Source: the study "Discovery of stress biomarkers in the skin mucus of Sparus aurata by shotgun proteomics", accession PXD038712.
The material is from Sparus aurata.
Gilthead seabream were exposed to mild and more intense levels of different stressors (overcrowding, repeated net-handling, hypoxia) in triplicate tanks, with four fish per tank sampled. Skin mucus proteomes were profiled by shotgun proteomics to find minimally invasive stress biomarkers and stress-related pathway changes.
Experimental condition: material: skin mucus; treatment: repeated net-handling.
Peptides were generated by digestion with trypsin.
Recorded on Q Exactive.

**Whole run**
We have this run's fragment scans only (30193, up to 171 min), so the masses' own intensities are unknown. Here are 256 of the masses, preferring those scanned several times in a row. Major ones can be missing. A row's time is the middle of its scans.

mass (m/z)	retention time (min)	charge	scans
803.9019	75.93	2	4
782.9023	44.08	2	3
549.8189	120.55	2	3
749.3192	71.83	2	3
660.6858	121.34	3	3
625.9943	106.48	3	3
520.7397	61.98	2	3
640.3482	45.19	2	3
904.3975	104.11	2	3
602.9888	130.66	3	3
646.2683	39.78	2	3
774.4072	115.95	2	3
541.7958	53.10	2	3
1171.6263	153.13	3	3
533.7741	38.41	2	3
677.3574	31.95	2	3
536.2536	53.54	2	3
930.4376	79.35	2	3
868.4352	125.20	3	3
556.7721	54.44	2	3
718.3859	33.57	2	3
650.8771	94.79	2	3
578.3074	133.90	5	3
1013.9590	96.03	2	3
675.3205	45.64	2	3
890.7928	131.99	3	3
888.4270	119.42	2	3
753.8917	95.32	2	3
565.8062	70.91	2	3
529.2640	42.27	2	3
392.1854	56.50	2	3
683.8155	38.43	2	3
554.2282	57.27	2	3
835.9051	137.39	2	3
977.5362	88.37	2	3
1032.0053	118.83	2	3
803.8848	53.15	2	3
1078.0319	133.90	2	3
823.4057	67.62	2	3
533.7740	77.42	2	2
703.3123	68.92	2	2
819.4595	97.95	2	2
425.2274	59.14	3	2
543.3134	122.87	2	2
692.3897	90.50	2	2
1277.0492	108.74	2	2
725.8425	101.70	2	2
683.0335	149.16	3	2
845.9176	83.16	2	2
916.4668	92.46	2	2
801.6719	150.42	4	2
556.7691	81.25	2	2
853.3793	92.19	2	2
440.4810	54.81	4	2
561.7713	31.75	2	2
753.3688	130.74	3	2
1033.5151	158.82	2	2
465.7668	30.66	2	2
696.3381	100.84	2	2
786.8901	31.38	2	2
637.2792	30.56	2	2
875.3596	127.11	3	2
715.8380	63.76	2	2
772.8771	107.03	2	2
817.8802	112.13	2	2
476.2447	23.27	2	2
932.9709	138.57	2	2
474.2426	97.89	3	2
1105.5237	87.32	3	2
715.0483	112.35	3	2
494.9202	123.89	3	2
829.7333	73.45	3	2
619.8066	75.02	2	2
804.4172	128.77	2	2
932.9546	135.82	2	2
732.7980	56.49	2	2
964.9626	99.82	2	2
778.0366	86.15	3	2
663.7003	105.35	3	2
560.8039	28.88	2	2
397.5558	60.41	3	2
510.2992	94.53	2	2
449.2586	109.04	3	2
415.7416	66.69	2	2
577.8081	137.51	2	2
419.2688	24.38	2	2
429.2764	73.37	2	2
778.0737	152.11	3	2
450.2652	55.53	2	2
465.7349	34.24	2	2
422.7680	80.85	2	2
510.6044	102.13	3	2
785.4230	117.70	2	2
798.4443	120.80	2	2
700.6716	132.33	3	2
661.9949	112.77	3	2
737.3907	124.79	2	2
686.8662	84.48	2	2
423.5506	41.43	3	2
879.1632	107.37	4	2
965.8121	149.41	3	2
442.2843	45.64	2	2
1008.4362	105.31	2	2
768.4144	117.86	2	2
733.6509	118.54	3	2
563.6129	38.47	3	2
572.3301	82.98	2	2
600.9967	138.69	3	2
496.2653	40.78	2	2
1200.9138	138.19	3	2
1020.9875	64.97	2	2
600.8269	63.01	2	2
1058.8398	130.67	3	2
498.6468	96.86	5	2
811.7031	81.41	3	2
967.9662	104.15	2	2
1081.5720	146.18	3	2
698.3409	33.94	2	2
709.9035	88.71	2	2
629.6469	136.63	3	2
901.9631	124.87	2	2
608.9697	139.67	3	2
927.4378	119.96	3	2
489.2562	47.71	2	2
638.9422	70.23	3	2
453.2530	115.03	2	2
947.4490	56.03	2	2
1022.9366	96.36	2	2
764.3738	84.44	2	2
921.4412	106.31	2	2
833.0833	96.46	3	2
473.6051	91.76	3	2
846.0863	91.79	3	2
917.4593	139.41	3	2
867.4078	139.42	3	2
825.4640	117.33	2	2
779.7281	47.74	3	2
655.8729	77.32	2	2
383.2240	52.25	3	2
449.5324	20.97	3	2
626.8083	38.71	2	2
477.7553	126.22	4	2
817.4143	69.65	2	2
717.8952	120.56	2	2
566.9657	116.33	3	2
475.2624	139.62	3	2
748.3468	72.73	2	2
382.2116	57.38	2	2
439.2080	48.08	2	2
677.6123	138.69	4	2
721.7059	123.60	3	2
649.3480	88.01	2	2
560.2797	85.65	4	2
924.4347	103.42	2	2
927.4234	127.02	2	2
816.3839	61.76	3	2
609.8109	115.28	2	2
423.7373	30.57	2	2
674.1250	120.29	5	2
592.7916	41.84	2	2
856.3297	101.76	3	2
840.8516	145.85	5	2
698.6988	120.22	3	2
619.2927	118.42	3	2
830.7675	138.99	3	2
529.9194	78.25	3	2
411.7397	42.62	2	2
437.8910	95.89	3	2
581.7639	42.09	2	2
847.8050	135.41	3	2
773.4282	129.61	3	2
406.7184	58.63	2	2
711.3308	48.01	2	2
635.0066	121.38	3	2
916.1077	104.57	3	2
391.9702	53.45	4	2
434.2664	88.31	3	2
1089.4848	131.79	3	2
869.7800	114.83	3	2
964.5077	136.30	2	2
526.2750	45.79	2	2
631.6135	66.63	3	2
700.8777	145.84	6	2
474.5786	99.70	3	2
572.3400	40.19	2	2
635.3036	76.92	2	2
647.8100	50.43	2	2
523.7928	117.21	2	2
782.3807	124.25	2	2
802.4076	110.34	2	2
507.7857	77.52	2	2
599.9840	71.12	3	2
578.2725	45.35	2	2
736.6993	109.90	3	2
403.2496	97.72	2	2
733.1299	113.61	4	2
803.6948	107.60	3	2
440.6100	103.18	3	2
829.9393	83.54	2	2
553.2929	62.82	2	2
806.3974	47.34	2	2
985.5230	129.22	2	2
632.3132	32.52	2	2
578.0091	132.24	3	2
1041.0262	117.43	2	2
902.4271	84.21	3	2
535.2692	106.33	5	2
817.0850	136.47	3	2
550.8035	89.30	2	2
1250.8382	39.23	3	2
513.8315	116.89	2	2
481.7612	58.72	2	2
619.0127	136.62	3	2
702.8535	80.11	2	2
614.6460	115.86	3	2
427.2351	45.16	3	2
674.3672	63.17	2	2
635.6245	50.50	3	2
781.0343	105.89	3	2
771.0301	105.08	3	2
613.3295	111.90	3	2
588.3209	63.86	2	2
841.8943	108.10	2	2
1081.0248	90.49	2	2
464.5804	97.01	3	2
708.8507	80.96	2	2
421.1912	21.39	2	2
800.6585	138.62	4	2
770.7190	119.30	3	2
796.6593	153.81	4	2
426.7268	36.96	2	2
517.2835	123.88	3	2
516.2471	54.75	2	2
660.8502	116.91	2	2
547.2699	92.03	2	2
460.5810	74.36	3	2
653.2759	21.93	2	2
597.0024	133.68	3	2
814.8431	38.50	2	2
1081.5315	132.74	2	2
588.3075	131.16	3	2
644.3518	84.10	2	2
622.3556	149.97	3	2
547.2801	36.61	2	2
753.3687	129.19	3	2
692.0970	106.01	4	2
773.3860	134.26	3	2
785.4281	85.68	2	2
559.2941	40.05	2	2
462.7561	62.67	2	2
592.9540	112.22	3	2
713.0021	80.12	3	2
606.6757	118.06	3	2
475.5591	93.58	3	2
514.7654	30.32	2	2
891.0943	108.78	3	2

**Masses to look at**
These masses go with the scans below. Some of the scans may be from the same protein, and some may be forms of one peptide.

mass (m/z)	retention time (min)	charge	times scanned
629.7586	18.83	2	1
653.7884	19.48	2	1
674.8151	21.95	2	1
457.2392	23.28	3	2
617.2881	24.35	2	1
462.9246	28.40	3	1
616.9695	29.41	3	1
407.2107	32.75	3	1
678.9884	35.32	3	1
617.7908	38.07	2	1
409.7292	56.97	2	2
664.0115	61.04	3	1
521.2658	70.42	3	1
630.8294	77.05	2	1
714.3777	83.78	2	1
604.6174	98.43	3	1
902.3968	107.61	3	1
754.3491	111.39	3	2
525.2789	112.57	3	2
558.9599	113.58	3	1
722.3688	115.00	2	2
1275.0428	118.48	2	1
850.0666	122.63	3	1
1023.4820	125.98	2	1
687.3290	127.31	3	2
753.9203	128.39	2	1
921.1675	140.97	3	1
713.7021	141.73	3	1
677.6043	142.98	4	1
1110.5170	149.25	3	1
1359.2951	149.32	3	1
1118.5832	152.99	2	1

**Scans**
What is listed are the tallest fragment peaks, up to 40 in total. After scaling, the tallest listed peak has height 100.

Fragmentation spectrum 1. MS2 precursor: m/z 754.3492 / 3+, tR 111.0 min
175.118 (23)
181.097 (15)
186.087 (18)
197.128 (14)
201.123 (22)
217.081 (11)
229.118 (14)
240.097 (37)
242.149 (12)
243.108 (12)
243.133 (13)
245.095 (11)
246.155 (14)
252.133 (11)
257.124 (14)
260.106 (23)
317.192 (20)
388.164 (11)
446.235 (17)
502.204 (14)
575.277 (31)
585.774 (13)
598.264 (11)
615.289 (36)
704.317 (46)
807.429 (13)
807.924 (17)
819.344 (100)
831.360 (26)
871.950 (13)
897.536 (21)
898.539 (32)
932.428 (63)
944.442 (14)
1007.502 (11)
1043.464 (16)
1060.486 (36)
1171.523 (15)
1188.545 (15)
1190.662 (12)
Fragment ions:
  175.118 y1 +R
  246.155 y2 +A
  317.192 y3 +A
  446.235 y4 +E
  575.277 y5 +E
  704.317 y6 +E
  819.344 y7 +D
  932.428 y8 +L
  1060.486 y9 +Q
  1188.545 y10 +Q
  260.106 b2 +MQ
  388.164 b3 +Q
  502.204 b4 +N
  615.289 b5 +I
  831.360 b7 +TD
  944.442 b8 +L
  1043.464 y9-NH3
  1171.523 y10-NH3
  585.774 y10-H2O++
  598.264 b5-NH3
  201.123 int(DL-CO)
  217.081 int(TD)
  229.118 int(DL)
  242.149 int(QL)
  243.108 int(QN)
  243.133 int(LE)
  257.124 int(QQ)
Top hit: MQQNITDLEQQLDEEEAAR
Est. probability: 99%
From: Myosin-9 (MYH9, A0A671YFK1)

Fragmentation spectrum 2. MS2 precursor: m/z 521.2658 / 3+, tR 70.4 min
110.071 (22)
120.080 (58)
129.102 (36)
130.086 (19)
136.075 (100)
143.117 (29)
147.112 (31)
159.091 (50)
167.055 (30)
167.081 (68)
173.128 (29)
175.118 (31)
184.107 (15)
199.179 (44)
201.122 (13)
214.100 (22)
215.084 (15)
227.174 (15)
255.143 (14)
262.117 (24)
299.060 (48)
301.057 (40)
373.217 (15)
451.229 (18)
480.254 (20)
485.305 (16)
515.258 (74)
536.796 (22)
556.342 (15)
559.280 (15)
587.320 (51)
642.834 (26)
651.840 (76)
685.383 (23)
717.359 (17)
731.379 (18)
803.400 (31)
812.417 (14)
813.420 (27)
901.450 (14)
Fragment ions:
  175.118 y1 +R
  373.217 y3 +TP
  559.280 y5 +GE
  803.400 y7 +PF
  480.254 y8++ +R
  536.796 y9++ +L
  587.320 y10++ +T
  651.840 y11++ +E
  717.359 y12++ +M
  255.143 y2-NH3
  642.834 y11-H2O++
  515.258 precursor-H2O+++
  120.080 immonium F
Top hit: QMETLRPFGETPR
Est. probability: 99%
From: Glypican-1 (GPC1, A0A671XN67)

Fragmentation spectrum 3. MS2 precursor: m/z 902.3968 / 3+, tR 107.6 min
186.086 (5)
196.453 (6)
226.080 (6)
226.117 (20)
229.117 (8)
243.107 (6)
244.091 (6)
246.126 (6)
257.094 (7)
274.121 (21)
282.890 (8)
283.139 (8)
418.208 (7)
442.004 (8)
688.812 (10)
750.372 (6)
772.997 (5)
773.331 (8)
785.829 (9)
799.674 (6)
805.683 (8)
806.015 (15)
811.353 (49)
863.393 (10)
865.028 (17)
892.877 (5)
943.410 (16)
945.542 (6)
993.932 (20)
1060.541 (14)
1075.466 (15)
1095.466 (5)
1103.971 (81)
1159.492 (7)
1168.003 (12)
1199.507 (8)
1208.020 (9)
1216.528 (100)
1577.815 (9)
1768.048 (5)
Fragment ions:
  945.542 y8
  863.393 y15++
  943.410 y16++ +C(+57.02)
  993.932 y17++ +T
  1075.466 y18++ +Y
  1103.971 y19++ +G
  1168.003 y20++ +Q
  1216.528 y21++ +P
  811.353 y21+++
  274.121 b2 +IC(+57.02)
  1095.466 y19-NH3++
  1159.492 y20-NH3++
  1208.020 y21-NH3++
  246.126 a2
  186.086 int(QG)
  226.117 int(PQ)
  283.139 int(PQG)
Top hit: IC(+57.02)PQGYTC(+57.02)C(+57.02)TSGMEDELATLSRR
Est. probability: 90%
From: Glypican-1 (GPC1, A0A671XN67)

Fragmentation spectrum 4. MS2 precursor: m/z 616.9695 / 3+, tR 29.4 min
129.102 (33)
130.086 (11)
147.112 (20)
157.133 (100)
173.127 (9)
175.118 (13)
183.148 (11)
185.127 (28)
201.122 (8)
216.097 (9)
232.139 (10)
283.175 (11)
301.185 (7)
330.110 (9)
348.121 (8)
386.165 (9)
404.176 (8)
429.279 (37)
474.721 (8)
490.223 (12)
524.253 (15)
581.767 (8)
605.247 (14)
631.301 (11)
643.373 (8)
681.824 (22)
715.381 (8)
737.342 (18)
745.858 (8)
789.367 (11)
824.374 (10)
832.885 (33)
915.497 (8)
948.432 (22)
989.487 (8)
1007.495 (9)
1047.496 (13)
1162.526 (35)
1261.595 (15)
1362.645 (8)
Fragment ions:
  175.118 y1 +R
  232.139 y2 +G
  490.223 y4 +EE
  605.247 y5 +D
  948.432 y8 +NTK
  474.721 y8++
  1047.496 y9 +V
  524.253 y9++
  1162.526 y10 +D
  581.767 y10++
  1261.595 y11 +V
  631.301 y11++
  1362.645 y12 +T
  681.824 y12++
  745.858 y13++ +Q
  789.367 y14++ +S
  832.885 y15++ +S
  185.127 b2 +AI
  737.342 y13-NH3++
  824.374 y15-NH3++
  157.133 a2
  173.127 int(IS-CO)
  201.122 int(IS)
  216.097 int(SQ)
  404.176 int(SSQT)
Top hit: AISSQTVDVNTKDEEGR
Est. probability: 99%
From: Acyl-CoA-binding domain-containing protein 6 (ACBD6, A0A671YL27)

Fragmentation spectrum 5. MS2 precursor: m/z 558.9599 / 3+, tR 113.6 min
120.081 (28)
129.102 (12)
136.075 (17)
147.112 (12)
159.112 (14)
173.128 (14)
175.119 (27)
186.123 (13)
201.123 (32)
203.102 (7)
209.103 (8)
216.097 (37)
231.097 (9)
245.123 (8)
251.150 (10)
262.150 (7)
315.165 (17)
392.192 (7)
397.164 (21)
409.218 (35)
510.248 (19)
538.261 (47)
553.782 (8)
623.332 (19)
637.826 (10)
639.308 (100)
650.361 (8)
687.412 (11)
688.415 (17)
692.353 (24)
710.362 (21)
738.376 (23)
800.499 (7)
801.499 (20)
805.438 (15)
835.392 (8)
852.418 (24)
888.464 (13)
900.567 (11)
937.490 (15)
Fragment ions:
  175.119 y1 +R
  262.150 y2 +S
  409.218 y3 +F
  538.261 y4 +E
  639.308 y5 +T
  738.376 y6 +V
  852.418 y7 +N
  397.164 b3 +VC(+57.02)H
  510.248 b4 +L
  623.332 b5 +L
  710.362 b6 +S
  937.490 b8 +IN
  245.123 y2-NH3
  392.192 y3-NH3
  835.392 y7-NH3
  692.353 b6-H2O
  805.438 b7-H2O
  173.128 int(LS-CO)
  201.123 int(LS)
  203.102 int(TE-CO)
  231.097 int(TE)
  251.150 int(HL)
  315.165 int(SIN)
  120.081 immonium F
Top hit: VC(+57.02)HLLSINVTEFSR
Est. probability: 99%
From: Myosin-9 (MYH9, A0A671YFK1)

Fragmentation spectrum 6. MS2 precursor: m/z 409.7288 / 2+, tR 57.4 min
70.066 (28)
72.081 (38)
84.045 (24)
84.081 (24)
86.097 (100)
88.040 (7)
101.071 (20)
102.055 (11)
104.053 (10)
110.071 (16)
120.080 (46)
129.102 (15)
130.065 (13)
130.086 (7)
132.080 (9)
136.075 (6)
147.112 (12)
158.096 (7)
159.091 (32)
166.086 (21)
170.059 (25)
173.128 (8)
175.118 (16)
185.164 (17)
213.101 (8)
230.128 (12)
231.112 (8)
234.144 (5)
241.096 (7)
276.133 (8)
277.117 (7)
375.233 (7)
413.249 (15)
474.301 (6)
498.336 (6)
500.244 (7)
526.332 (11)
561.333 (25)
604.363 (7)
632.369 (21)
Fragment ions:
  175.118 y1 +R
  375.233 y3 +LS
  474.301 y4 +V
  561.333 y5 +S
  632.369 y6 +A
  230.128 a2
  72.081 immonium V
  86.097 immonium L/I
  159.091 immonium W
Top hit: WASVLSR
Est. probability: 99%
From: Plakophilin 3a (PKP3, A0A671U3G5)

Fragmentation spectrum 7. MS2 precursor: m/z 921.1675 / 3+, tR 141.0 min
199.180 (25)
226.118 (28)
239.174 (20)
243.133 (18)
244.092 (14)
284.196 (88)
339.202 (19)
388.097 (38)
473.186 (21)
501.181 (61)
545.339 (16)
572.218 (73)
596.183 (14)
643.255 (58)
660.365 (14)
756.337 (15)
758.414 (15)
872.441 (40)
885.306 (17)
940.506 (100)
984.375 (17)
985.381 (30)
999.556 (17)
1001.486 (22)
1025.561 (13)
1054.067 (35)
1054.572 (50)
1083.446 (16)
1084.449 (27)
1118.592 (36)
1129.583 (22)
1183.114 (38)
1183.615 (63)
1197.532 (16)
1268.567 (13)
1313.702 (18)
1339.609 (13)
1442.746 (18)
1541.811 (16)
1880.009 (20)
Fragment ions:
  545.339 y4
  660.365 y5 +D
  872.441 y7 +PD
  1001.486 y8 +E
  1129.583 y9 +K
  1313.702 y11 +AL
  1442.746 y12 +E
  1541.811 y13 +V
  1880.009 y16 +PQL
  940.506 y16++
  1025.561 y18++ +GI
  1054.067 y19++ +G
  1118.592 y20++ +E
  1183.114 y21++ +E
  284.196 b3 +VAL
  226.118 int(PQ)
  243.133 int(IE)
  244.092 int(EGG)
  339.202 int(IPQ)
  473.186 int(DDEL)
  1054.572 y19++ isotope
  1183.615 y21++ isotope
Top hit: VALIEEGGIPQLVEALKEPDDELRK
Est. probability: 99%
From: Plakophilin 3a (PKP3, A0A671U3G5)

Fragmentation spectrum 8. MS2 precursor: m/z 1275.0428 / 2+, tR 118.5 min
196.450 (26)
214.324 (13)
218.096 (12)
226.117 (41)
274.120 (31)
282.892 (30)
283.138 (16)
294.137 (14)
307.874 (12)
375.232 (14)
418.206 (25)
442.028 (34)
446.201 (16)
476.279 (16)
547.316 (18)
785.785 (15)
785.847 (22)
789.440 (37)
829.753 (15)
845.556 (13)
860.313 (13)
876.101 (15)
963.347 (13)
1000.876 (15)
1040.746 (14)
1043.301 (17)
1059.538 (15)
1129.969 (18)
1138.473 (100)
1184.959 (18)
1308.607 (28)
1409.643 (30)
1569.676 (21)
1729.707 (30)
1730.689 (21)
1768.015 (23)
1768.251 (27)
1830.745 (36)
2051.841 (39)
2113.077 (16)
Against scan 3, this peptide measures about 156.10 Da lighter. Shared peaks include scan 3's b2. Moved by the same mass, divided by the ion's charge: that scan's y8 to 789.440 (y7 here), y21++ to 1138.473 (y20++ here).
Fragment ions:
  375.232 y3 +LSR
  476.279 y4 +T
  547.316 y5 +A
  789.440 y7 +EL
  1308.607 y12
  1409.643 y13 +T
  1569.676 y14 +C(+57.02)
  1729.707 y15 +C(+57.02)
  1830.745 y16 +T
  1138.473 y20++
  274.120 b2 +IC(+57.02)
  1129.969 y20-NH3++
  226.117 int(PQ)
  283.138 int(PQG)
  446.201 int(PQGY)
Top hit: IC(+57.02)PQGYTC(+57.02)C(+57.02)TSGMEDELATLSR
Est. probability: 90%
From: Glypican-1 (GPC1, A0A671XN67)

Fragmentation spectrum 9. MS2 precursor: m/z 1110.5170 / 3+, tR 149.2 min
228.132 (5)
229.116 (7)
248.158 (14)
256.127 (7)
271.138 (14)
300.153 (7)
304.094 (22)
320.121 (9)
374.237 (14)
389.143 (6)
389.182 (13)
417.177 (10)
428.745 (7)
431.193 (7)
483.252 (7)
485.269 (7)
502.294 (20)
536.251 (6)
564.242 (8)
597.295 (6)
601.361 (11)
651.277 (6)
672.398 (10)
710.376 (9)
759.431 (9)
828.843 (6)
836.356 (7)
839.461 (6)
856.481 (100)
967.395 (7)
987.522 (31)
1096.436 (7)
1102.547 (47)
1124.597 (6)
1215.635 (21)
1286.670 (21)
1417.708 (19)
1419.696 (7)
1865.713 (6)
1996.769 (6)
Fragment ions:
  374.237 y3 +NLK
  502.294 y4 +Q
  601.361 y5 +V
  672.398 y6 +A
  759.431 y7 +S
  856.481 y8 +P
  428.745 y8++
  987.522 y9 +M
  1102.547 y10 +D
  1215.635 y11 +L
  1286.670 y12 +A
  1417.708 y13 +M
  304.094 b3 +GMD
  417.177 b4 +I
  564.242 b5 +F
  651.277 b6 +S
  836.356 b8 +GQ
  967.395 b9 +M
  1096.436 b10 +E
  485.269 y4-NH3
  839.461 y8-NH3
  389.182 a4
  536.251 a5
  228.132 int(NL)
  229.116 int(DI)
  256.127 int(PSA)
  300.153 int(ALD)
  389.143 int(QME)
  431.193 int(MALD)
  483.252 int(PSAVQ)
  597.295 int(PSAVQN)
Top hit: GMDIFSGQMEGSMGNLSGIMALDMPSAVQNLK
Est. probability: 99%
From: Plakophilin 3a (PKP3, A0A671U3G5)

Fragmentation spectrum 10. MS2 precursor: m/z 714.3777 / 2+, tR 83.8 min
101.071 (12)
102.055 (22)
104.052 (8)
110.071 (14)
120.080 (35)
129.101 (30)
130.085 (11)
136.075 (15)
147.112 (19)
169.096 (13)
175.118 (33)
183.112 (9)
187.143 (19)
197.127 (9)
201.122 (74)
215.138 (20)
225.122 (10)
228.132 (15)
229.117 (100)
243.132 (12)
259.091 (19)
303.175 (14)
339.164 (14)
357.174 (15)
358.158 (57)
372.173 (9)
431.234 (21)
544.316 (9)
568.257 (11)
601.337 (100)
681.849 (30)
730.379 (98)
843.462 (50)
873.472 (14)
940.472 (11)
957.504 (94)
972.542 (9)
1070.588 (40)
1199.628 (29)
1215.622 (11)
Fragment ions:
  175.118 y1 +R
  303.175 y2 +Q
  431.234 y3 +Q
  544.316 y4 +L
  601.337 y5 +G
  730.379 y6 +E
  843.462 y7 +L
  957.504 y8 +N
  1070.588 y9 +L
  1199.628 y10 +E
  229.117 b2 +VE
  358.158 b3 +E
  940.472 y8-NH3
  568.257 b5-NH3
  201.122 a2
  215.138 int(EL-CO)
  225.122 int(EL-H2O)
  228.132 int(LN)
  243.132 int(EL)
  259.091 int(EE)
  339.164 int(ELN-H2O)
  357.174 int(ELN)
  372.173 int(EEL)
  101.071 immonium Q
  102.055 immonium E
Top hit: VEELNLEGLQQR
Est. probability: 99%
From: Niban apoptosis regulator 2a (NIBAN2, A0A671YY42)

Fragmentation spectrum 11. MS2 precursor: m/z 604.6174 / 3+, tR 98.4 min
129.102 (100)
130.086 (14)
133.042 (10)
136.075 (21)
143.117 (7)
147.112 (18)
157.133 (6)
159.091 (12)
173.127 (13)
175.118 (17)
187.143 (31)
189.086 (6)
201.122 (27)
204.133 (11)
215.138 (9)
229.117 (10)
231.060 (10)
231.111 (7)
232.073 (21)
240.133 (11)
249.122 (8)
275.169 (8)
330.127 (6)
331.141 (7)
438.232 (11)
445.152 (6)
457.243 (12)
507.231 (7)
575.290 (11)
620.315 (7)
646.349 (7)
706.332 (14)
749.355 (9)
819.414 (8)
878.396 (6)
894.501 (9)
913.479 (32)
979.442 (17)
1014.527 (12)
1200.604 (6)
Fragment ions:
  147.112 y1 +K
  204.133 y2 +G
  275.169 y3 +A
  438.232 y4 +Y
  575.290 y5 +H
  706.332 y6 +M
  819.414 y7 +I
  979.442 y8 +C(+57.02)
  129.102 y1-H2O
  130.086 y1-NH3
  330.127 int(DDV)
  445.152 int(DDVD)
  133.042 immonium C(cam)
  136.075 immonium Y
Top hit: LKDDVDFC(+57.02)IMHYAGK
Est. probability: 99%
From: Myosin-9 (MYH9, A0A671YFK1)

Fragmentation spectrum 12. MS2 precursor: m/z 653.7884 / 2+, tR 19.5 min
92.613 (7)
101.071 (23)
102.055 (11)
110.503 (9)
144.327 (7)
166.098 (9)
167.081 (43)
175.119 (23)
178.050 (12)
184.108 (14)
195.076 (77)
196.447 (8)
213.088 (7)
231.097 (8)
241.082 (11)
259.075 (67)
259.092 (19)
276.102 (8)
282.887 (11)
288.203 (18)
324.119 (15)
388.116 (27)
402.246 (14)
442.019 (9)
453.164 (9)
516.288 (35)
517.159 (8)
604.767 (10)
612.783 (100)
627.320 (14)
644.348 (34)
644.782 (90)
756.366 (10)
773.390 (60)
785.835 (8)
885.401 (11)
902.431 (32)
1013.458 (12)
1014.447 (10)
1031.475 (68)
Fragment ions:
  175.119 y1 +R
  288.203 y2 +L
  402.246 y3 +N
  516.288 y4 +N
  644.348 y5 +Q
  773.390 y6 +E
  902.431 y7 +E
  1031.475 y8 +E
  276.102 b2 +QM(+15.99)
  627.320 y5-NH3
  756.366 y6-NH3
  885.401 y7-NH3
  1013.458 y8-H2O
  1014.447 y8-NH3
  259.075 b2-NH3
  388.116 b3-NH3
  517.159 b4-NH3
  101.071 a1
  644.782 precursor-H2O++
  231.097 int(EE-CO)
  241.082 int(EE-H2O)
  259.092 int(EE)
  102.055 immonium E
Top hit: QM(+15.99)EEEQNNLR
Est. probability: 99%
From: Myosin-9 (MYH9, A0A671YFK1)

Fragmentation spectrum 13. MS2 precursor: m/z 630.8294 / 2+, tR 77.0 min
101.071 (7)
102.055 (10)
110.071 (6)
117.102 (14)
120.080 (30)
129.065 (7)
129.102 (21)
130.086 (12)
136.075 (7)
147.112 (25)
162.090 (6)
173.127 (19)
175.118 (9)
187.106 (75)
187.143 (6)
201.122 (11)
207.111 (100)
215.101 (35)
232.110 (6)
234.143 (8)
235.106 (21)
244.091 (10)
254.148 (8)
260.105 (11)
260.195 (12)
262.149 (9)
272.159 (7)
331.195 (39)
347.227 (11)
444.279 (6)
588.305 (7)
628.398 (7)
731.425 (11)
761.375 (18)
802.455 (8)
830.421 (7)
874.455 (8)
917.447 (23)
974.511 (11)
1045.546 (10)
Fragment ions:
  147.112 y1 +K
  260.195 y2 +L
  731.425 y7
  802.455 y8 +A
  974.511 y10 +GD
  1045.546 y11 +A
  215.101 b2 +DV
  129.102 y1-H2O
  130.086 y1-NH3
  187.106 a2
  244.091 int(AGD)
  102.055 immonium E
Top hit: DVAGDASEAALLK selected as M+1
Est. probability: 90%
From: Sodium/potassium-transporting ATPase subunit alpha (ATP1A1, A0A671YXF5)

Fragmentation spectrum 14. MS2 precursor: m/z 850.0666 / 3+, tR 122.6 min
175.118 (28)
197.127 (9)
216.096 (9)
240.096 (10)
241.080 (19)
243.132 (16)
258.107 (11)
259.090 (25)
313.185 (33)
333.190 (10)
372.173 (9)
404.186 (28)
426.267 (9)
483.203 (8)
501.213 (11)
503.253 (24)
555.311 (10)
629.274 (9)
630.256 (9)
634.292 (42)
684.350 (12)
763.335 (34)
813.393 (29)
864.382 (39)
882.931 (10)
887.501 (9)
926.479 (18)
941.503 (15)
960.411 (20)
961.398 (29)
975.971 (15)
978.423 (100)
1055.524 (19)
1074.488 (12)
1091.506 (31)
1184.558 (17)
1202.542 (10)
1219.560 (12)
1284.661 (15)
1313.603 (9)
Fragment ions:
  175.118 y1 +R
  404.186 y3 +ND
  503.253 y4 +V
  313.185 b3 +IAQ
  426.267 b4 +L
  555.311 b5 +E
  684.350 b6 +E
  813.393 b7 +E
  926.479 b8 +L
  1055.524 b9 +E
  1184.558 b10 +E
  1313.603 b11 +E
  372.173 int(LEE)
  501.213 int(LEEE)
Top hit: IAQLEEELEEEQINTEM(+15.99)VNDR
Est. probability: 90%
From: Myosin-9 (MYH9, A0A671YFK1)

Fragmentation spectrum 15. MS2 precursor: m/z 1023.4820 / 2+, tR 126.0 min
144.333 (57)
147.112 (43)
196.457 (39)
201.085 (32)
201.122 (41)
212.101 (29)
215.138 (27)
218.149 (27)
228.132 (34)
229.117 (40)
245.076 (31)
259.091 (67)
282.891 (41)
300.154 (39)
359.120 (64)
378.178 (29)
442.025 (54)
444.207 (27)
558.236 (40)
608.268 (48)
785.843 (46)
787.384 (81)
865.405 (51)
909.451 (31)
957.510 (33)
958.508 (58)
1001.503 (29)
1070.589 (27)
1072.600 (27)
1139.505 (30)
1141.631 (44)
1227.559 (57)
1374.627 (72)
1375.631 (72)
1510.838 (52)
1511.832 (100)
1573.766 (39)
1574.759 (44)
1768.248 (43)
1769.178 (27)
Fragment ions:
  147.112 y1 +K
  218.149 y2 +A
  378.178 y3 +C(+57.02)
  608.268 y5 +TE
  865.405 y8 +GTV
  1227.559 y11 +AQY
  1374.627 y12 +F
  259.091 b2 +EE
  558.236 b5 +VEA
  201.122 y2-NH3
  1139.505 y10-NH3
  300.154 int(VEA)
  1375.631 y12 isotope
Top hit: EEVEALFAQYGTVTEC(+57.02)AK selected as M+1
Est. probability: 99%
From: RNA binding motif protein 4.3 (LOC115589474, A0A671XUQ8)

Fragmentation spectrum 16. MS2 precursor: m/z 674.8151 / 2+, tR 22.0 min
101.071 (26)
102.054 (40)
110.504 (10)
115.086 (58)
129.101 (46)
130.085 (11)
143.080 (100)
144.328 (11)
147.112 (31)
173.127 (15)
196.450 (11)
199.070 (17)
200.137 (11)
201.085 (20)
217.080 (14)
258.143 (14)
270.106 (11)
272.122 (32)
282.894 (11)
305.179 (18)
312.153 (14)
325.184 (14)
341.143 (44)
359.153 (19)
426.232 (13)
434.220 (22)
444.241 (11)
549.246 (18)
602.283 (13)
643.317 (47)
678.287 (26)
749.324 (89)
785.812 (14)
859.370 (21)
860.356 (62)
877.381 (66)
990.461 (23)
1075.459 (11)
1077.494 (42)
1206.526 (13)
Fragment ions:
  147.112 y1 +K
  305.179 y3 +SA
  434.220 y4 +E
  549.246 y5 +D
  678.287 y6 +E
  749.324 y7 +A
  877.381 y8 +Q
  990.461 y9 +I
  1077.494 y10 +S
  143.080 b2 +AA
  272.122 b3 +E
  359.153 b4 +S
  129.101 y1-H2O
  130.085 y1-NH3
  200.137 y2-H2O
  859.370 y8-H2O
  860.356 y8-NH3
  341.143 b4-H2O
  115.086 a2
  199.070 int(ES-H2O)
  201.085 int(AE)
  217.080 int(ES)
  101.071 immonium Q
  102.054 immonium E
Top hit: AAESIQAEDESAK
Est. probability: 99%
From: E3 ubiquitin-protein transferase MAEA (MAEA, A0A671Y6Y3)

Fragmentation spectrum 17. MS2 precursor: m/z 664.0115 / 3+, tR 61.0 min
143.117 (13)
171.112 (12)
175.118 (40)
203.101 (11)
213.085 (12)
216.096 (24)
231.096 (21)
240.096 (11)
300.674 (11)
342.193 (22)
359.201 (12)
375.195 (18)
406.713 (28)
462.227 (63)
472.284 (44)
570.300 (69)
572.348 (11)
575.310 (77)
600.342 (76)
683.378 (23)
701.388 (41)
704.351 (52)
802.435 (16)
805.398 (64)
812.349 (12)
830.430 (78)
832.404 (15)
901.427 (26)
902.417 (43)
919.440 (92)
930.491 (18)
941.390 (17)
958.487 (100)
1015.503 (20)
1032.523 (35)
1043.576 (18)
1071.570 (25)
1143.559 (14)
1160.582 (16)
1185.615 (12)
Fragment ions:
  175.118 y1 +R
  375.195 y3 +AE
  462.227 y4 +S
  575.310 y5 +L
  704.351 y6 +E
  805.398 y7 +T
  919.440 y8 +N
  1032.523 y9 +L
  1160.582 y10 +Q
  359.201 b3 +RTT
  472.284 b4 +L
  600.342 b5 +Q
  300.674 b5++
  701.388 b6 +T
  830.430 b7 +E
  958.487 b8 +Q
  1071.570 b9 +L
  1185.615 b10 +N
  901.427 y8-H2O
  902.417 y8-NH3
  1015.503 y9-NH3
  1143.559 y10-NH3
  683.378 b6-H2O
  342.193 b6-H2O++
  406.713 b7-H2O++
  572.348 a5
  802.435 a7
  930.491 a8
  1043.576 a9
  203.101 int(TT)
  213.085 int(TE-H2O)
  216.096 int(NT)
  231.096 int(TE)
Top hit: RTTLQTEQLNTELSAER
Est. probability: 99%
From: Myosin-9 (MYH9, A0A671YFK1)

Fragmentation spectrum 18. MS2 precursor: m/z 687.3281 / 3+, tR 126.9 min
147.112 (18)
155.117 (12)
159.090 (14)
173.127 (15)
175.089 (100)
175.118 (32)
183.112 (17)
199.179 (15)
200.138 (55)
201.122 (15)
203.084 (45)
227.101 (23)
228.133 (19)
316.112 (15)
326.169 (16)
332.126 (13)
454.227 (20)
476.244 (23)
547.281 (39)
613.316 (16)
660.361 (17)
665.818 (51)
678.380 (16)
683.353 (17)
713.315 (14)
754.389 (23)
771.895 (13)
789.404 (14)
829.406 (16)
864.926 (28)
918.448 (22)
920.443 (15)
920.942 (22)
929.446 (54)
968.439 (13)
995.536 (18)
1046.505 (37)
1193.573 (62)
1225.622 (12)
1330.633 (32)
Fragment ions:
  175.118 y1 +R
  476.244 y4 +TAE
  547.281 y5 +A
  660.361 y6 +L
  789.404 y7 +E
  918.448 y8 +E
  1046.505 y9 +Q
  1193.573 y10 +F
  1330.633 y11 +H
  665.818 y11++
  771.895 y13++ +VL
  829.406 y14++ +D
  864.926 y15++ +A
  929.446 y16++ +E
  203.084 b2 +AM
  332.126 b3 +E
  920.443 y16-H2O++
  920.942 y16-NH3++
  175.089 a2
  316.112 int(EAD)
Top hit: AMEADVLHFQEELATAER
Est. probability: 99%
From: Myosin-9 (MYH9, A0A671YFK1)

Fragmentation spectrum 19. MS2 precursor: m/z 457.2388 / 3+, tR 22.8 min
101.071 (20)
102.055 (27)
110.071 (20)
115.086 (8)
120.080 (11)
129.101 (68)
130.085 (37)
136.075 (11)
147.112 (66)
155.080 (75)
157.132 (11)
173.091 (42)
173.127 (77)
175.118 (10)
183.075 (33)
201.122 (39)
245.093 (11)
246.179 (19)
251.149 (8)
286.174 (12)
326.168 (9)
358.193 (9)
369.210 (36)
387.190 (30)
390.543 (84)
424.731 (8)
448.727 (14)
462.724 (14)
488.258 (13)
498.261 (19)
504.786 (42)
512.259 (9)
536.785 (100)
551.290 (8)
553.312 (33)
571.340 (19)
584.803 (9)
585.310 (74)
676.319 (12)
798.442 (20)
Fragment ions:
  147.112 y1 +K
  246.179 y2 +V
  173.127 y3++ +V
  571.340 y5 +PE
  286.174 y5++
  488.258 y8++ +M(+15.99)EK
  536.785 y9++ +P
  358.193 y9+++
  585.310 y10++ +P
  390.543 y10+++
  129.101 y1-H2O
  130.085 y1-NH3
  504.786 y9-CH4SO++
  553.312 y10-CH4SO++
  183.075 b2-H2O
  102.055 a1
  173.091 a2
  245.093 int(PM(+15.99))
  326.168 int(PEV)
Top hit: EAPPM(+15.99)EKPEVVK
Est. probability: 99%
From: 40S ribosomal protein S15 (RPS15, A0A671UJX3)

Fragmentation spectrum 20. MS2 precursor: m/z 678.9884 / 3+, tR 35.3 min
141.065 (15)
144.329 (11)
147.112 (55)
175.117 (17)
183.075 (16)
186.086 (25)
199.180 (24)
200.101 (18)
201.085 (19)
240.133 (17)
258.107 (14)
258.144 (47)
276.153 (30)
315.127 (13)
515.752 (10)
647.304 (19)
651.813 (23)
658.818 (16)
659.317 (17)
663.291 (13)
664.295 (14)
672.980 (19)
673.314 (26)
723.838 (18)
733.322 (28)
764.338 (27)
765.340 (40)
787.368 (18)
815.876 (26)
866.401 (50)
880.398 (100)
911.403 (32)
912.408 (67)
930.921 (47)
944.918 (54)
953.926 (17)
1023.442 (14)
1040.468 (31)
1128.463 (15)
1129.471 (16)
Fragment ions:
  147.112 y1 +K
  276.153 y2 +E
  651.813 y11++
  200.101 b2 +AQ
  733.322 b6
  658.818 b11++
  787.368 b13++ +EQ
  815.876 b14++ +G
  880.398 b15++ +E
  944.918 b16++ +E
  258.144 y2-H2O
  183.075 b2-NH3
  672.980 precursor-H2O+++
  673.314 precursor-NH3+++
  186.086 int(QG)
  258.107 int(EQ)
  315.127 int(EQG)
  659.317 b11++ isotope
Top hit: AQFDRDLQARDEQGEEK
Est. probability: 90%
From: Myosin-9 (MYH9, A0A671YFK1)

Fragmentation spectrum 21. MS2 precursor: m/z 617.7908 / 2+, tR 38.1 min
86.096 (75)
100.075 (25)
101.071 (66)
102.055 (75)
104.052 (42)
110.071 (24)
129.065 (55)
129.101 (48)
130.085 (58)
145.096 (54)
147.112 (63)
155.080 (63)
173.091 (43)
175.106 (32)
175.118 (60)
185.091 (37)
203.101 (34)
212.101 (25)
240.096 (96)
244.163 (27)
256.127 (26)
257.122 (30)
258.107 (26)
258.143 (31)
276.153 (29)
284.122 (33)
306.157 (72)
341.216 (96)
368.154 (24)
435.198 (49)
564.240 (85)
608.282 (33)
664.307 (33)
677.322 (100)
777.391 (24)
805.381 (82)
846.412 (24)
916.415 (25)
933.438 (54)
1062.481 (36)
Fragment ions:
  175.118 y1 +R
  306.157 y2 +M
  435.198 y3 +E
  564.240 y4 +E
  677.322 y5 +L
  805.381 y6 +Q
  933.438 y7 +Q
  1062.481 y8 +E
  173.091 b2 +AT
  916.415 y7-NH3
  155.080 b2-H2O
  284.122 b3-H2O
  145.096 a2
  240.096 int(EQ-H2O)
  257.122 int(QQ)
  258.107 int(EQ)
  86.096 immonium L/I
  101.071 immonium Q
  102.055 immonium E
  104.052 immonium M
Top hit: ATEQQLEEMR
Est. probability: 99%
From: Myosin-9 (MYH9, A0A671YFK1)

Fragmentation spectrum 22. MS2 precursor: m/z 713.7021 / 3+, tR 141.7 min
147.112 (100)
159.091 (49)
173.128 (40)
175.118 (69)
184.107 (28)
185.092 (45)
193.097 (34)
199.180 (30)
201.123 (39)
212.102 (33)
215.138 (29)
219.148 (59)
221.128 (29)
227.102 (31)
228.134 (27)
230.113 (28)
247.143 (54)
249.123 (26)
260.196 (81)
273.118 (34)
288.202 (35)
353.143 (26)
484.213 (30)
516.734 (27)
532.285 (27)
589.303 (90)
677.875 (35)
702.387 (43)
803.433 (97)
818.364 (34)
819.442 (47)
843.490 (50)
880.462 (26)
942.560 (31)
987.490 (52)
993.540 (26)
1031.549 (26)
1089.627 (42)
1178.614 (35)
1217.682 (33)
Fragment ions:
  147.112 y1 +K
  260.196 y2 +L
  843.490 y7
  942.560 y8 +V
  1089.627 y9 +F
  1217.682 y10 +Q
  677.875 y11++ +H
  819.442 y13++ +PW
  230.113 b2 +QT
  212.102 b2-H2O
  484.213 b5-H2O
  516.734 b9-H2O++
  818.364 b14-H2O++
  273.118 int(TGN)
  159.091 immonium W
Top hit: QTTGNPWHQFVENNLILK
Est. probability: 99%
From: 3-phosphoinositide-dependent protein kinase 1 (PDPK1, A0A671WI23)

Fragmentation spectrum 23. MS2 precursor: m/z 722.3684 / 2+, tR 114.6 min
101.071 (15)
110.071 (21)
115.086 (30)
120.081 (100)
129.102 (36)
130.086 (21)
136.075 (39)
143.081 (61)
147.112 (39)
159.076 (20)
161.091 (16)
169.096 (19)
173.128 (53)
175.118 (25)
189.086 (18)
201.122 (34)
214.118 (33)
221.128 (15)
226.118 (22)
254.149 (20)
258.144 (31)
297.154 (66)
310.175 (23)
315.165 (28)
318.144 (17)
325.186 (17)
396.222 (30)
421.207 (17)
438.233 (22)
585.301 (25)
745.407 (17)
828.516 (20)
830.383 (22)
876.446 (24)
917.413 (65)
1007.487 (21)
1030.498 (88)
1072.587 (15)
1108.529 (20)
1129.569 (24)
Fragment ions:
  147.112 y1 +K
  310.175 y2 +Y
  438.233 y3 +Q
  585.301 y4 +F
  830.383 y6 +NM
  917.413 y7 +S
  1030.498 y8 +L
  1129.569 y9 +V
  143.081 b2 +AA
  214.118 b3 +A
  315.165 b4 +T
  129.102 y1-H2O
  130.086 y1-NH3
  421.207 y3-NH3
  297.154 b4-H2O
  396.222 b5-H2O
  115.086 a2
  173.128 int(TV-CO)
  201.122 int(TV)
  101.071 immonium Q
  120.081 immonium F
  136.075 immonium Y
Top hit: AAATVLSNMFQYK
Est. probability: 99%
From: Plakophilin 3a (PKP3, A0A671U3G5)
Likely also present: TSFTMMIEEVQK (2+), giving b2 189.086, y6 745.407, y7 876.446, y8 1007.487, y9 1108.529

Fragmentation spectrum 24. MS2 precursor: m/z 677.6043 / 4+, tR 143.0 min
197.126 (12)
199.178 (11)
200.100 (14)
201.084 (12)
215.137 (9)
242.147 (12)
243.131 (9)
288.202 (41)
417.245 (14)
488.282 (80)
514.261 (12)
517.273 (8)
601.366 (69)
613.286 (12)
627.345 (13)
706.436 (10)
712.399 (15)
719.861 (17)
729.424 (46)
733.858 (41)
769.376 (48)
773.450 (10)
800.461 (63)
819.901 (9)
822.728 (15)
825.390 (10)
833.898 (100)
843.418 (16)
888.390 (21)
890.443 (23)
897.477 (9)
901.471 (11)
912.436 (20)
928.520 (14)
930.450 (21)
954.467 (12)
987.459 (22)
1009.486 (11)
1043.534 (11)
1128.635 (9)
Fragment ions:
  288.202 y2 +LR
  417.245 y3 +E
  488.282 y4 +A
  601.366 y5 +I
  729.424 y6 +Q
  800.461 y7 +A
  928.520 y8 +Q
  613.286 b11++
  733.858 b13++ +QI
  769.376 b14++ +A
  833.898 b15++ +E
  890.443 b16++ +L
  954.467 b17++ +Q
  712.399 y6-NH3
  825.390 b15-NH3++
  200.100 int(QA)
  201.084 int(AE)
  215.137 int(LE-CO)
  242.147 int(QI)
  243.131 int(LE)
Top hit: KLEGDSTELHDQIAELQAQIAELR
Est. probability: 99%
From: Myosin-9 (MYH9, A0A671YFK1)

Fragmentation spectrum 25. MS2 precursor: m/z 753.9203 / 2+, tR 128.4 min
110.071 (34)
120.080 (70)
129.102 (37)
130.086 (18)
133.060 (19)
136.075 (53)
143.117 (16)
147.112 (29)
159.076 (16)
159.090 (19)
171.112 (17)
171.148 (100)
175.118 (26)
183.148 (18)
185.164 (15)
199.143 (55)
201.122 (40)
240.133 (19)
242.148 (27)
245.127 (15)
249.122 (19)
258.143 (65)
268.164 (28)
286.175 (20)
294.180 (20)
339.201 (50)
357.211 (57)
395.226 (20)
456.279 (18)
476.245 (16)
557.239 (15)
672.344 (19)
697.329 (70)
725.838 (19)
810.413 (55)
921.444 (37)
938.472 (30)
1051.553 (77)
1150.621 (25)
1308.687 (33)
Fragment ions:
  147.112 y1 +K
  294.180 y2 +F
  395.226 y3 +T
  697.329 y6 +GNM
  810.413 y7 +L
  938.472 y8 +Q
  1051.553 y9 +L
  1150.621 y10 +V
  1308.687 y12 +SA
  199.143 b2 +VV
  286.175 b3 +S
  357.211 b4 +A
  456.279 b5 +V
  129.102 y1-H2O
  130.086 y1-NH3
  921.444 y8-NH3
  268.164 b3-H2O
  339.201 b4-H2O
  171.148 a2
  143.117 int(AV-CO)
  159.076 int(SA)
  171.112 int(AV)
  240.133 int(VSA-H2O)
  242.148 int(LQ)
  249.122 int(TF)
  258.143 int(VSA)
  120.080 immonium F
Top hit: VVSAVLQLGNMTFK
Est. probability: 99%
From: Myosin-9 (MYH9, A0A671YFK1)

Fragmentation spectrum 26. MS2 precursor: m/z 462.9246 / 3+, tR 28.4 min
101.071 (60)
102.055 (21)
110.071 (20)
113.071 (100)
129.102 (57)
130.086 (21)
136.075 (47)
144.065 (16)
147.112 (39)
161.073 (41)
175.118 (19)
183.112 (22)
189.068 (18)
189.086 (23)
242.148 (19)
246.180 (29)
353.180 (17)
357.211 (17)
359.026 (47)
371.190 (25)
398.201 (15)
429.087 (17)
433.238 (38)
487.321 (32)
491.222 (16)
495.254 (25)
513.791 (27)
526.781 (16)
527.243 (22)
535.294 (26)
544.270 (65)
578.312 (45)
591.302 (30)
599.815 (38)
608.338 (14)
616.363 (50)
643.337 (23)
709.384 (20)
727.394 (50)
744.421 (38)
Fragment ions:
  147.112 y1 +K
  246.180 y2 +V
  487.321 y4 +LQ
  616.363 y5 +E
  744.421 y6 +Q
  544.270 b5
  643.337 b6 +V
  129.102 y1-H2O
  130.086 y1-NH3
  357.211 y3-NH3
  727.394 y6-NH3
  183.112 b2-NH3
  398.201 b4-H2O
  527.243 b5-NH3
  353.180 int(QEL-H2O)
  371.190 int(QEL)
  101.071 immonium Q
  102.055 immonium E
Top hit: KAESQVQELQVK
Est. probability: 99%
From: Myosin-9 (MYH9, A0A671YFK1)

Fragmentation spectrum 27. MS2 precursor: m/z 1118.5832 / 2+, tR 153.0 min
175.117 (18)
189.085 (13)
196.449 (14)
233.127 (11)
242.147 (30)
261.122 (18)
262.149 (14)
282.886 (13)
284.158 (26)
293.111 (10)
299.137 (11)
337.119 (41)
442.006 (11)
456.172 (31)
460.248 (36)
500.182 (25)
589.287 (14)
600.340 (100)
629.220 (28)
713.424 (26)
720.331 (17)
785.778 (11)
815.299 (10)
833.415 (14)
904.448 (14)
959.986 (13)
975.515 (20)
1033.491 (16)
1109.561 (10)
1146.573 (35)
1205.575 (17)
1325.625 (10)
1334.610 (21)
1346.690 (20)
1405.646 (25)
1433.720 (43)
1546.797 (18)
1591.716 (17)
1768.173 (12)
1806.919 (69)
Fragment ions:
  175.117 y1 +R
  262.149 y2 +S
  460.248 y4 +PT
  589.287 y5 +E
  720.331 y6 +M
  833.415 y7 +L
  904.448 y8 +A
  1033.491 y9 +E
  1146.573 y10 +L
  1346.690 y12 +SI
  1433.720 y13 +S
  1546.797 y14 +I
  1806.919 y16 +PY
  189.085 b2 +TS
  284.158 b3-H2O
  1109.561 precursor-H2O++
  233.127 int(PY-CO)
  242.147 int(IQ)
  261.122 int(PY)
Top hit: TSIQPYISSILEALMEPTSR
Est. probability: 99%
From: Niban apoptosis regulator 2a (NIBAN2, A0A671YY42)

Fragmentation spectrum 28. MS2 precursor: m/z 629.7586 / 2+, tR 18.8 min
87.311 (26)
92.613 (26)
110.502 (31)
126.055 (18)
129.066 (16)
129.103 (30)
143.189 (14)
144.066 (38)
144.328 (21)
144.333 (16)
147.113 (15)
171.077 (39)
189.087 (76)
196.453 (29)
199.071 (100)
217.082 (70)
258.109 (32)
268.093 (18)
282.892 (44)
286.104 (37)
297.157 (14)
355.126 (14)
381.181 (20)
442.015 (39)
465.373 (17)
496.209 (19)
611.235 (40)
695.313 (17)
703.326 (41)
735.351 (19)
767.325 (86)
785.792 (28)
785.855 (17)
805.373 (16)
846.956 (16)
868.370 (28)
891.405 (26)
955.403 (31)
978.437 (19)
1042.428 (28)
Fragment ions:
  147.113 y1 +K
  381.181 y3 +SM(+15.99)
  496.209 y4 +D
  611.235 y5 +D
  767.325 y7 +GV
  868.370 y8 +T
  955.403 y9 +S
  1042.428 y10 +S
  217.082 b2 +DT
  129.103 y1-H2O
  703.326 y7-CH4SO
  891.405 y9-CH4SO
  978.437 y10-CH4SO
  199.071 b2-H2O
  286.104 b3-H2O
  189.087 a2
Top hit: DTSSTGVDDSM(+15.99)K
Est. probability: 99%
From: Glypican-1 (GPC1, A0A671XN67)

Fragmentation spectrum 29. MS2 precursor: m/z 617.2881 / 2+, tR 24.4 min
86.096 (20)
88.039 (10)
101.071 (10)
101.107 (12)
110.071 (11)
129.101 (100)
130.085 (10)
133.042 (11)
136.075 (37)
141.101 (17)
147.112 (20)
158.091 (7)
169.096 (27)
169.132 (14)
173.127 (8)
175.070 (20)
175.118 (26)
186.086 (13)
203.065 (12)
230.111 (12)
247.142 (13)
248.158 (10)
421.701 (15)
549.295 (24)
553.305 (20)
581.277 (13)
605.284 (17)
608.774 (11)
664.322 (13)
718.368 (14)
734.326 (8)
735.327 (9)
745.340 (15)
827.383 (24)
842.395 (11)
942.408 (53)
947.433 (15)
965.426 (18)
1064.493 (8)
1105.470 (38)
Fragment ions:
  175.118 y1 +R
  549.295 y5
  664.322 y6 +D
  827.383 y7 +Y
  942.408 y8 +D
  1105.470 y9 +Y
  158.091 y1-NH3
  101.107 a1
  608.774 precursor-NH3++
  88.039 immonium D
  136.075 immonium Y
Top hit: KYDYDSSTVR
Est. probability: 99%
From: Niban apoptosis regulator 2a (NIBAN2, A0A671YY42)

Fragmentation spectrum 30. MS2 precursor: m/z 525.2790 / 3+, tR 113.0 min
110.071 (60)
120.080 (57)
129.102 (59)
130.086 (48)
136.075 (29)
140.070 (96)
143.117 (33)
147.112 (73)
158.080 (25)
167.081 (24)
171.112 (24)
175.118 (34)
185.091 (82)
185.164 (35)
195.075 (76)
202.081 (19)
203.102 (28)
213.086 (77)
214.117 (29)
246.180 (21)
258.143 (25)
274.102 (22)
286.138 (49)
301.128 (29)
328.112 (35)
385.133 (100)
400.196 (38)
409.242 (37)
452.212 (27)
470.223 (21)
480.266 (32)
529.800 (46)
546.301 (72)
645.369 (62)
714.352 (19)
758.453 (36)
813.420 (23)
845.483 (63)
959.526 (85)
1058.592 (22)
Fragment ions:
  147.112 y1 +K
  246.180 y2 +V
  409.242 y3 +Y
  546.301 y4 +H
  645.369 y5 +V
  758.453 y6 +L
  845.483 y7 +S
  959.526 y8 +N
  480.266 y8++
  1058.592 y9 +V
  529.800 y9++
  714.352 b13++
  129.102 y1-H2O
  130.086 y1-NH3
  213.086 b2-H2O
  328.112 b3-H2O
  385.133 b4-H2O
  203.102 a2
  143.117 int(GL-CO)
  171.112 int(GL)
  202.081 int(NS)
  214.117 int(VN)
  274.102 int(TDG)
  286.138 int(DGL)
  301.128 int(HY)
  400.196 int(VHY)
  110.071 immonium H
  136.075 immonium Y
Top hit: ETDGLVNSLVHYVK
Est. probability: 99%
From: Plakophilin 3a (PKP3, A0A671U3G5)

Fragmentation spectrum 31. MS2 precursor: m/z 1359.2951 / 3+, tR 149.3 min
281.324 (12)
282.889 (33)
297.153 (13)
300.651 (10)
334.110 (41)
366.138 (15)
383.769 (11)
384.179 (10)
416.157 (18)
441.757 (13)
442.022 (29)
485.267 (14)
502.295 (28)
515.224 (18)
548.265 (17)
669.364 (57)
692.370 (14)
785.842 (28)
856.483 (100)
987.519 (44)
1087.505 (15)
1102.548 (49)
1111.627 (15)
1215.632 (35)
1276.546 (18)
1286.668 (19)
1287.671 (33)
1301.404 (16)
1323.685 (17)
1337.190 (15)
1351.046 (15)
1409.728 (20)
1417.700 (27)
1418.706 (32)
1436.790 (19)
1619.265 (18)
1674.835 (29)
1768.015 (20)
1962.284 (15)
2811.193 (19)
Fragment ions:
  502.295 y4
  856.483 y8
  987.519 y9 +M
  1102.548 y10 +D
  1215.632 y11 +L
  1286.668 y12 +A
  1417.700 y13 +M
  1674.835 y16 +SGI
  485.267 y4-NH3
  416.157 b4-H2O
  515.224 b5-H2O
  1418.706 y13 isotope
Top hit: SMQSVGRGMDIFSGQMEGSMGN(+0.98)LSGIMALDMPSAVQNLK
Est. probability: 35%
Lower-ranked matches: SMQSVGRGMDIFSGQMEGSMGNLSGIMALDMPSAVQNLK selected as M+1 (15%); SMQSVGRGMDIFSGQ(+0.98)MEGSMGNLSGIMALDMPSAVQNLK (10%); other (40%)
From: Plakophilin 3a (PKP3, A0A671U3G5), if the peptide is right

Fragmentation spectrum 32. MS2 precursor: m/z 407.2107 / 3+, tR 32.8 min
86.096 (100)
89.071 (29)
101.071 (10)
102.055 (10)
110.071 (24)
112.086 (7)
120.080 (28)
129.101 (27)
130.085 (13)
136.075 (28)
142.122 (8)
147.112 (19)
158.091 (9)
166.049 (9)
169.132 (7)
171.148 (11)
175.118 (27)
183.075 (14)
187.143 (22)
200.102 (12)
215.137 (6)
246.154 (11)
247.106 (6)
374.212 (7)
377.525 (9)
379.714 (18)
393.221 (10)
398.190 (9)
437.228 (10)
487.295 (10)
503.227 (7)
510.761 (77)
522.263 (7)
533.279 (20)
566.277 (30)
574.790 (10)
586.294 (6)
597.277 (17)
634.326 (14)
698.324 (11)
Fragment ions:
  175.118 y1 +R
  246.154 y2 +A
  374.212 y3 +Q
  487.295 y4 +L
  379.714 y6++ +RD
  437.228 y7++ +D
  510.761 y8++ +F
  574.790 y9++ +Q
  200.102 b2 +AQ
  158.091 y1-NH3
  566.277 y9-NH3++
  183.075 b2-NH3
  86.096 immonium L/I
  101.071 immonium Q
  112.086 immonium R-NH3
  120.080 immonium F
Top hit: AQFDRDLQAR
Est. probability: 99%
From: Myosin-9 (MYH9, A0A671YFK1)

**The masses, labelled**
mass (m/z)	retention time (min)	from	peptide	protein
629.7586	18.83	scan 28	DTSSTGVDDSM(+15.99)K	GPC1
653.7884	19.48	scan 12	QM(+15.99)EEEQNNLR	MYH9
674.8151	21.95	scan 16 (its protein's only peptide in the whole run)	AAESIQAEDESAK	MAEA (rests on one peptide)
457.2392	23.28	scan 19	EAPPM(+15.99)EKPEVVK	RPS15
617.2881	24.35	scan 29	KYDYDSSTVR	NIBAN2
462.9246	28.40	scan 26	KAESQVQELQVK	MYH9
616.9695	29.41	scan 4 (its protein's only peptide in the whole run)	AISSQTVDVNTKDEEGR	ACBD6 (rests on one peptide)
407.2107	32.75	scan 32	AQFDRDLQAR	MYH9
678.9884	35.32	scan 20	AQFDRDLQARDEQGEEK	MYH9
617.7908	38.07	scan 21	ATEQQLEEMR	MYH9
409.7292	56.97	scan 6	WASVLSR	PKP3
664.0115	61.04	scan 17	RTTLQTEQLNTELSAER	MYH9
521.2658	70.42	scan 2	QMETLRPFGETPR	GPC1
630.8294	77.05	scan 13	DVAGDASEAALLK selected as M+1	ATP1A1
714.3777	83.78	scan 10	VEELNLEGLQQR	NIBAN2
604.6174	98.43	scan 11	LKDDVDFC(+57.02)IMHYAGK	MYH9
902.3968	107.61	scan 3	IC(+57.02)PQGYTC(+57.02)C(+57.02)TSGMEDELATLSRR	GPC1
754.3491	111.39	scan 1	MQQNITDLEQQLDEEEAAR	MYH9
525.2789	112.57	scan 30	ETDGLVNSLVHYVK	PKP3
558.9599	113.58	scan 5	VC(+57.02)HLLSINVTEFSR	MYH9
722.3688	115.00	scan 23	AAATVLSNMFQYK	PKP3
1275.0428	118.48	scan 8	IC(+57.02)PQGYTC(+57.02)C(+57.02)TSGMEDELATLSR	GPC1
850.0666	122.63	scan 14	IAQLEEELEEEQINTEM(+15.99)VNDR	MYH9
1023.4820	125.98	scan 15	EEVEALFAQYGTVTEC(+57.02)AK selected as M+1	RNA binding motif protein 4.3 (A0A671XUQ8)
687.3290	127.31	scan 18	AMEADVLHFQEELATAER	MYH9
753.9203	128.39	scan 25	VVSAVLQLGNMTFK	MYH9
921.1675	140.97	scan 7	VALIEEGGIPQLVEALKEPDDELRK	PKP3
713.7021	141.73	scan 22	QTTGNPWHQFVENNLILK	PDPK1
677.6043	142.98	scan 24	KLEGDSTELHDQIAELQAQIAELR	MYH9
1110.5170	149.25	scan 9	GMDIFSGQMEGSMGNLSGIMALDMPSAVQNLK	PKP3
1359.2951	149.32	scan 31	SMQSVGRGMDIFSGQMEGSMGN(+0.98)LSGIMALDMPSAVQNLK (only a guess)	PKP3, if the peptide is right
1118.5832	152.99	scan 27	TSIQPYISSILEALMEPTSR	NIBAN2

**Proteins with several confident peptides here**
- Scans 1, 5, 11, 12, 14, 17, 18, 20, 21, 24, 25, 26 and 32: 13 peptides of Myosin-9 (MYH9, A0A671YFK1). These scans cover residues 347-360, 379-392, 567-581, 945-963, 1056-1079, 1253-1264, 1337-1346, 1533-1542, 1571-1587, 1681-1698, 1735-1755 and 1758-1774 of its 1960 residues.
- Scans 2, 3, 8 and 28: 4 peptides of Glypican-1 (GPC1, A0A671XN67). These scans cover residues 59-81, 194-206 and 351-362 of its 551 residues.
- Scans 6, 7, 9, 23 and 30: 5 peptides of Plakophilin 3a (PKP3, A0A671U3G5). These scans cover residues 349-380, 448-472, 550-563, 691-697 and 816-828 of its 849 residues. Scan 31 may belong here too.
- Scans 10, 27 and 29: 3 peptides of Niban apoptosis regulator 2a (NIBAN2, A0A671YY42). These scans cover residues 328-347, 400-411 and 469-478 of its 864 residues.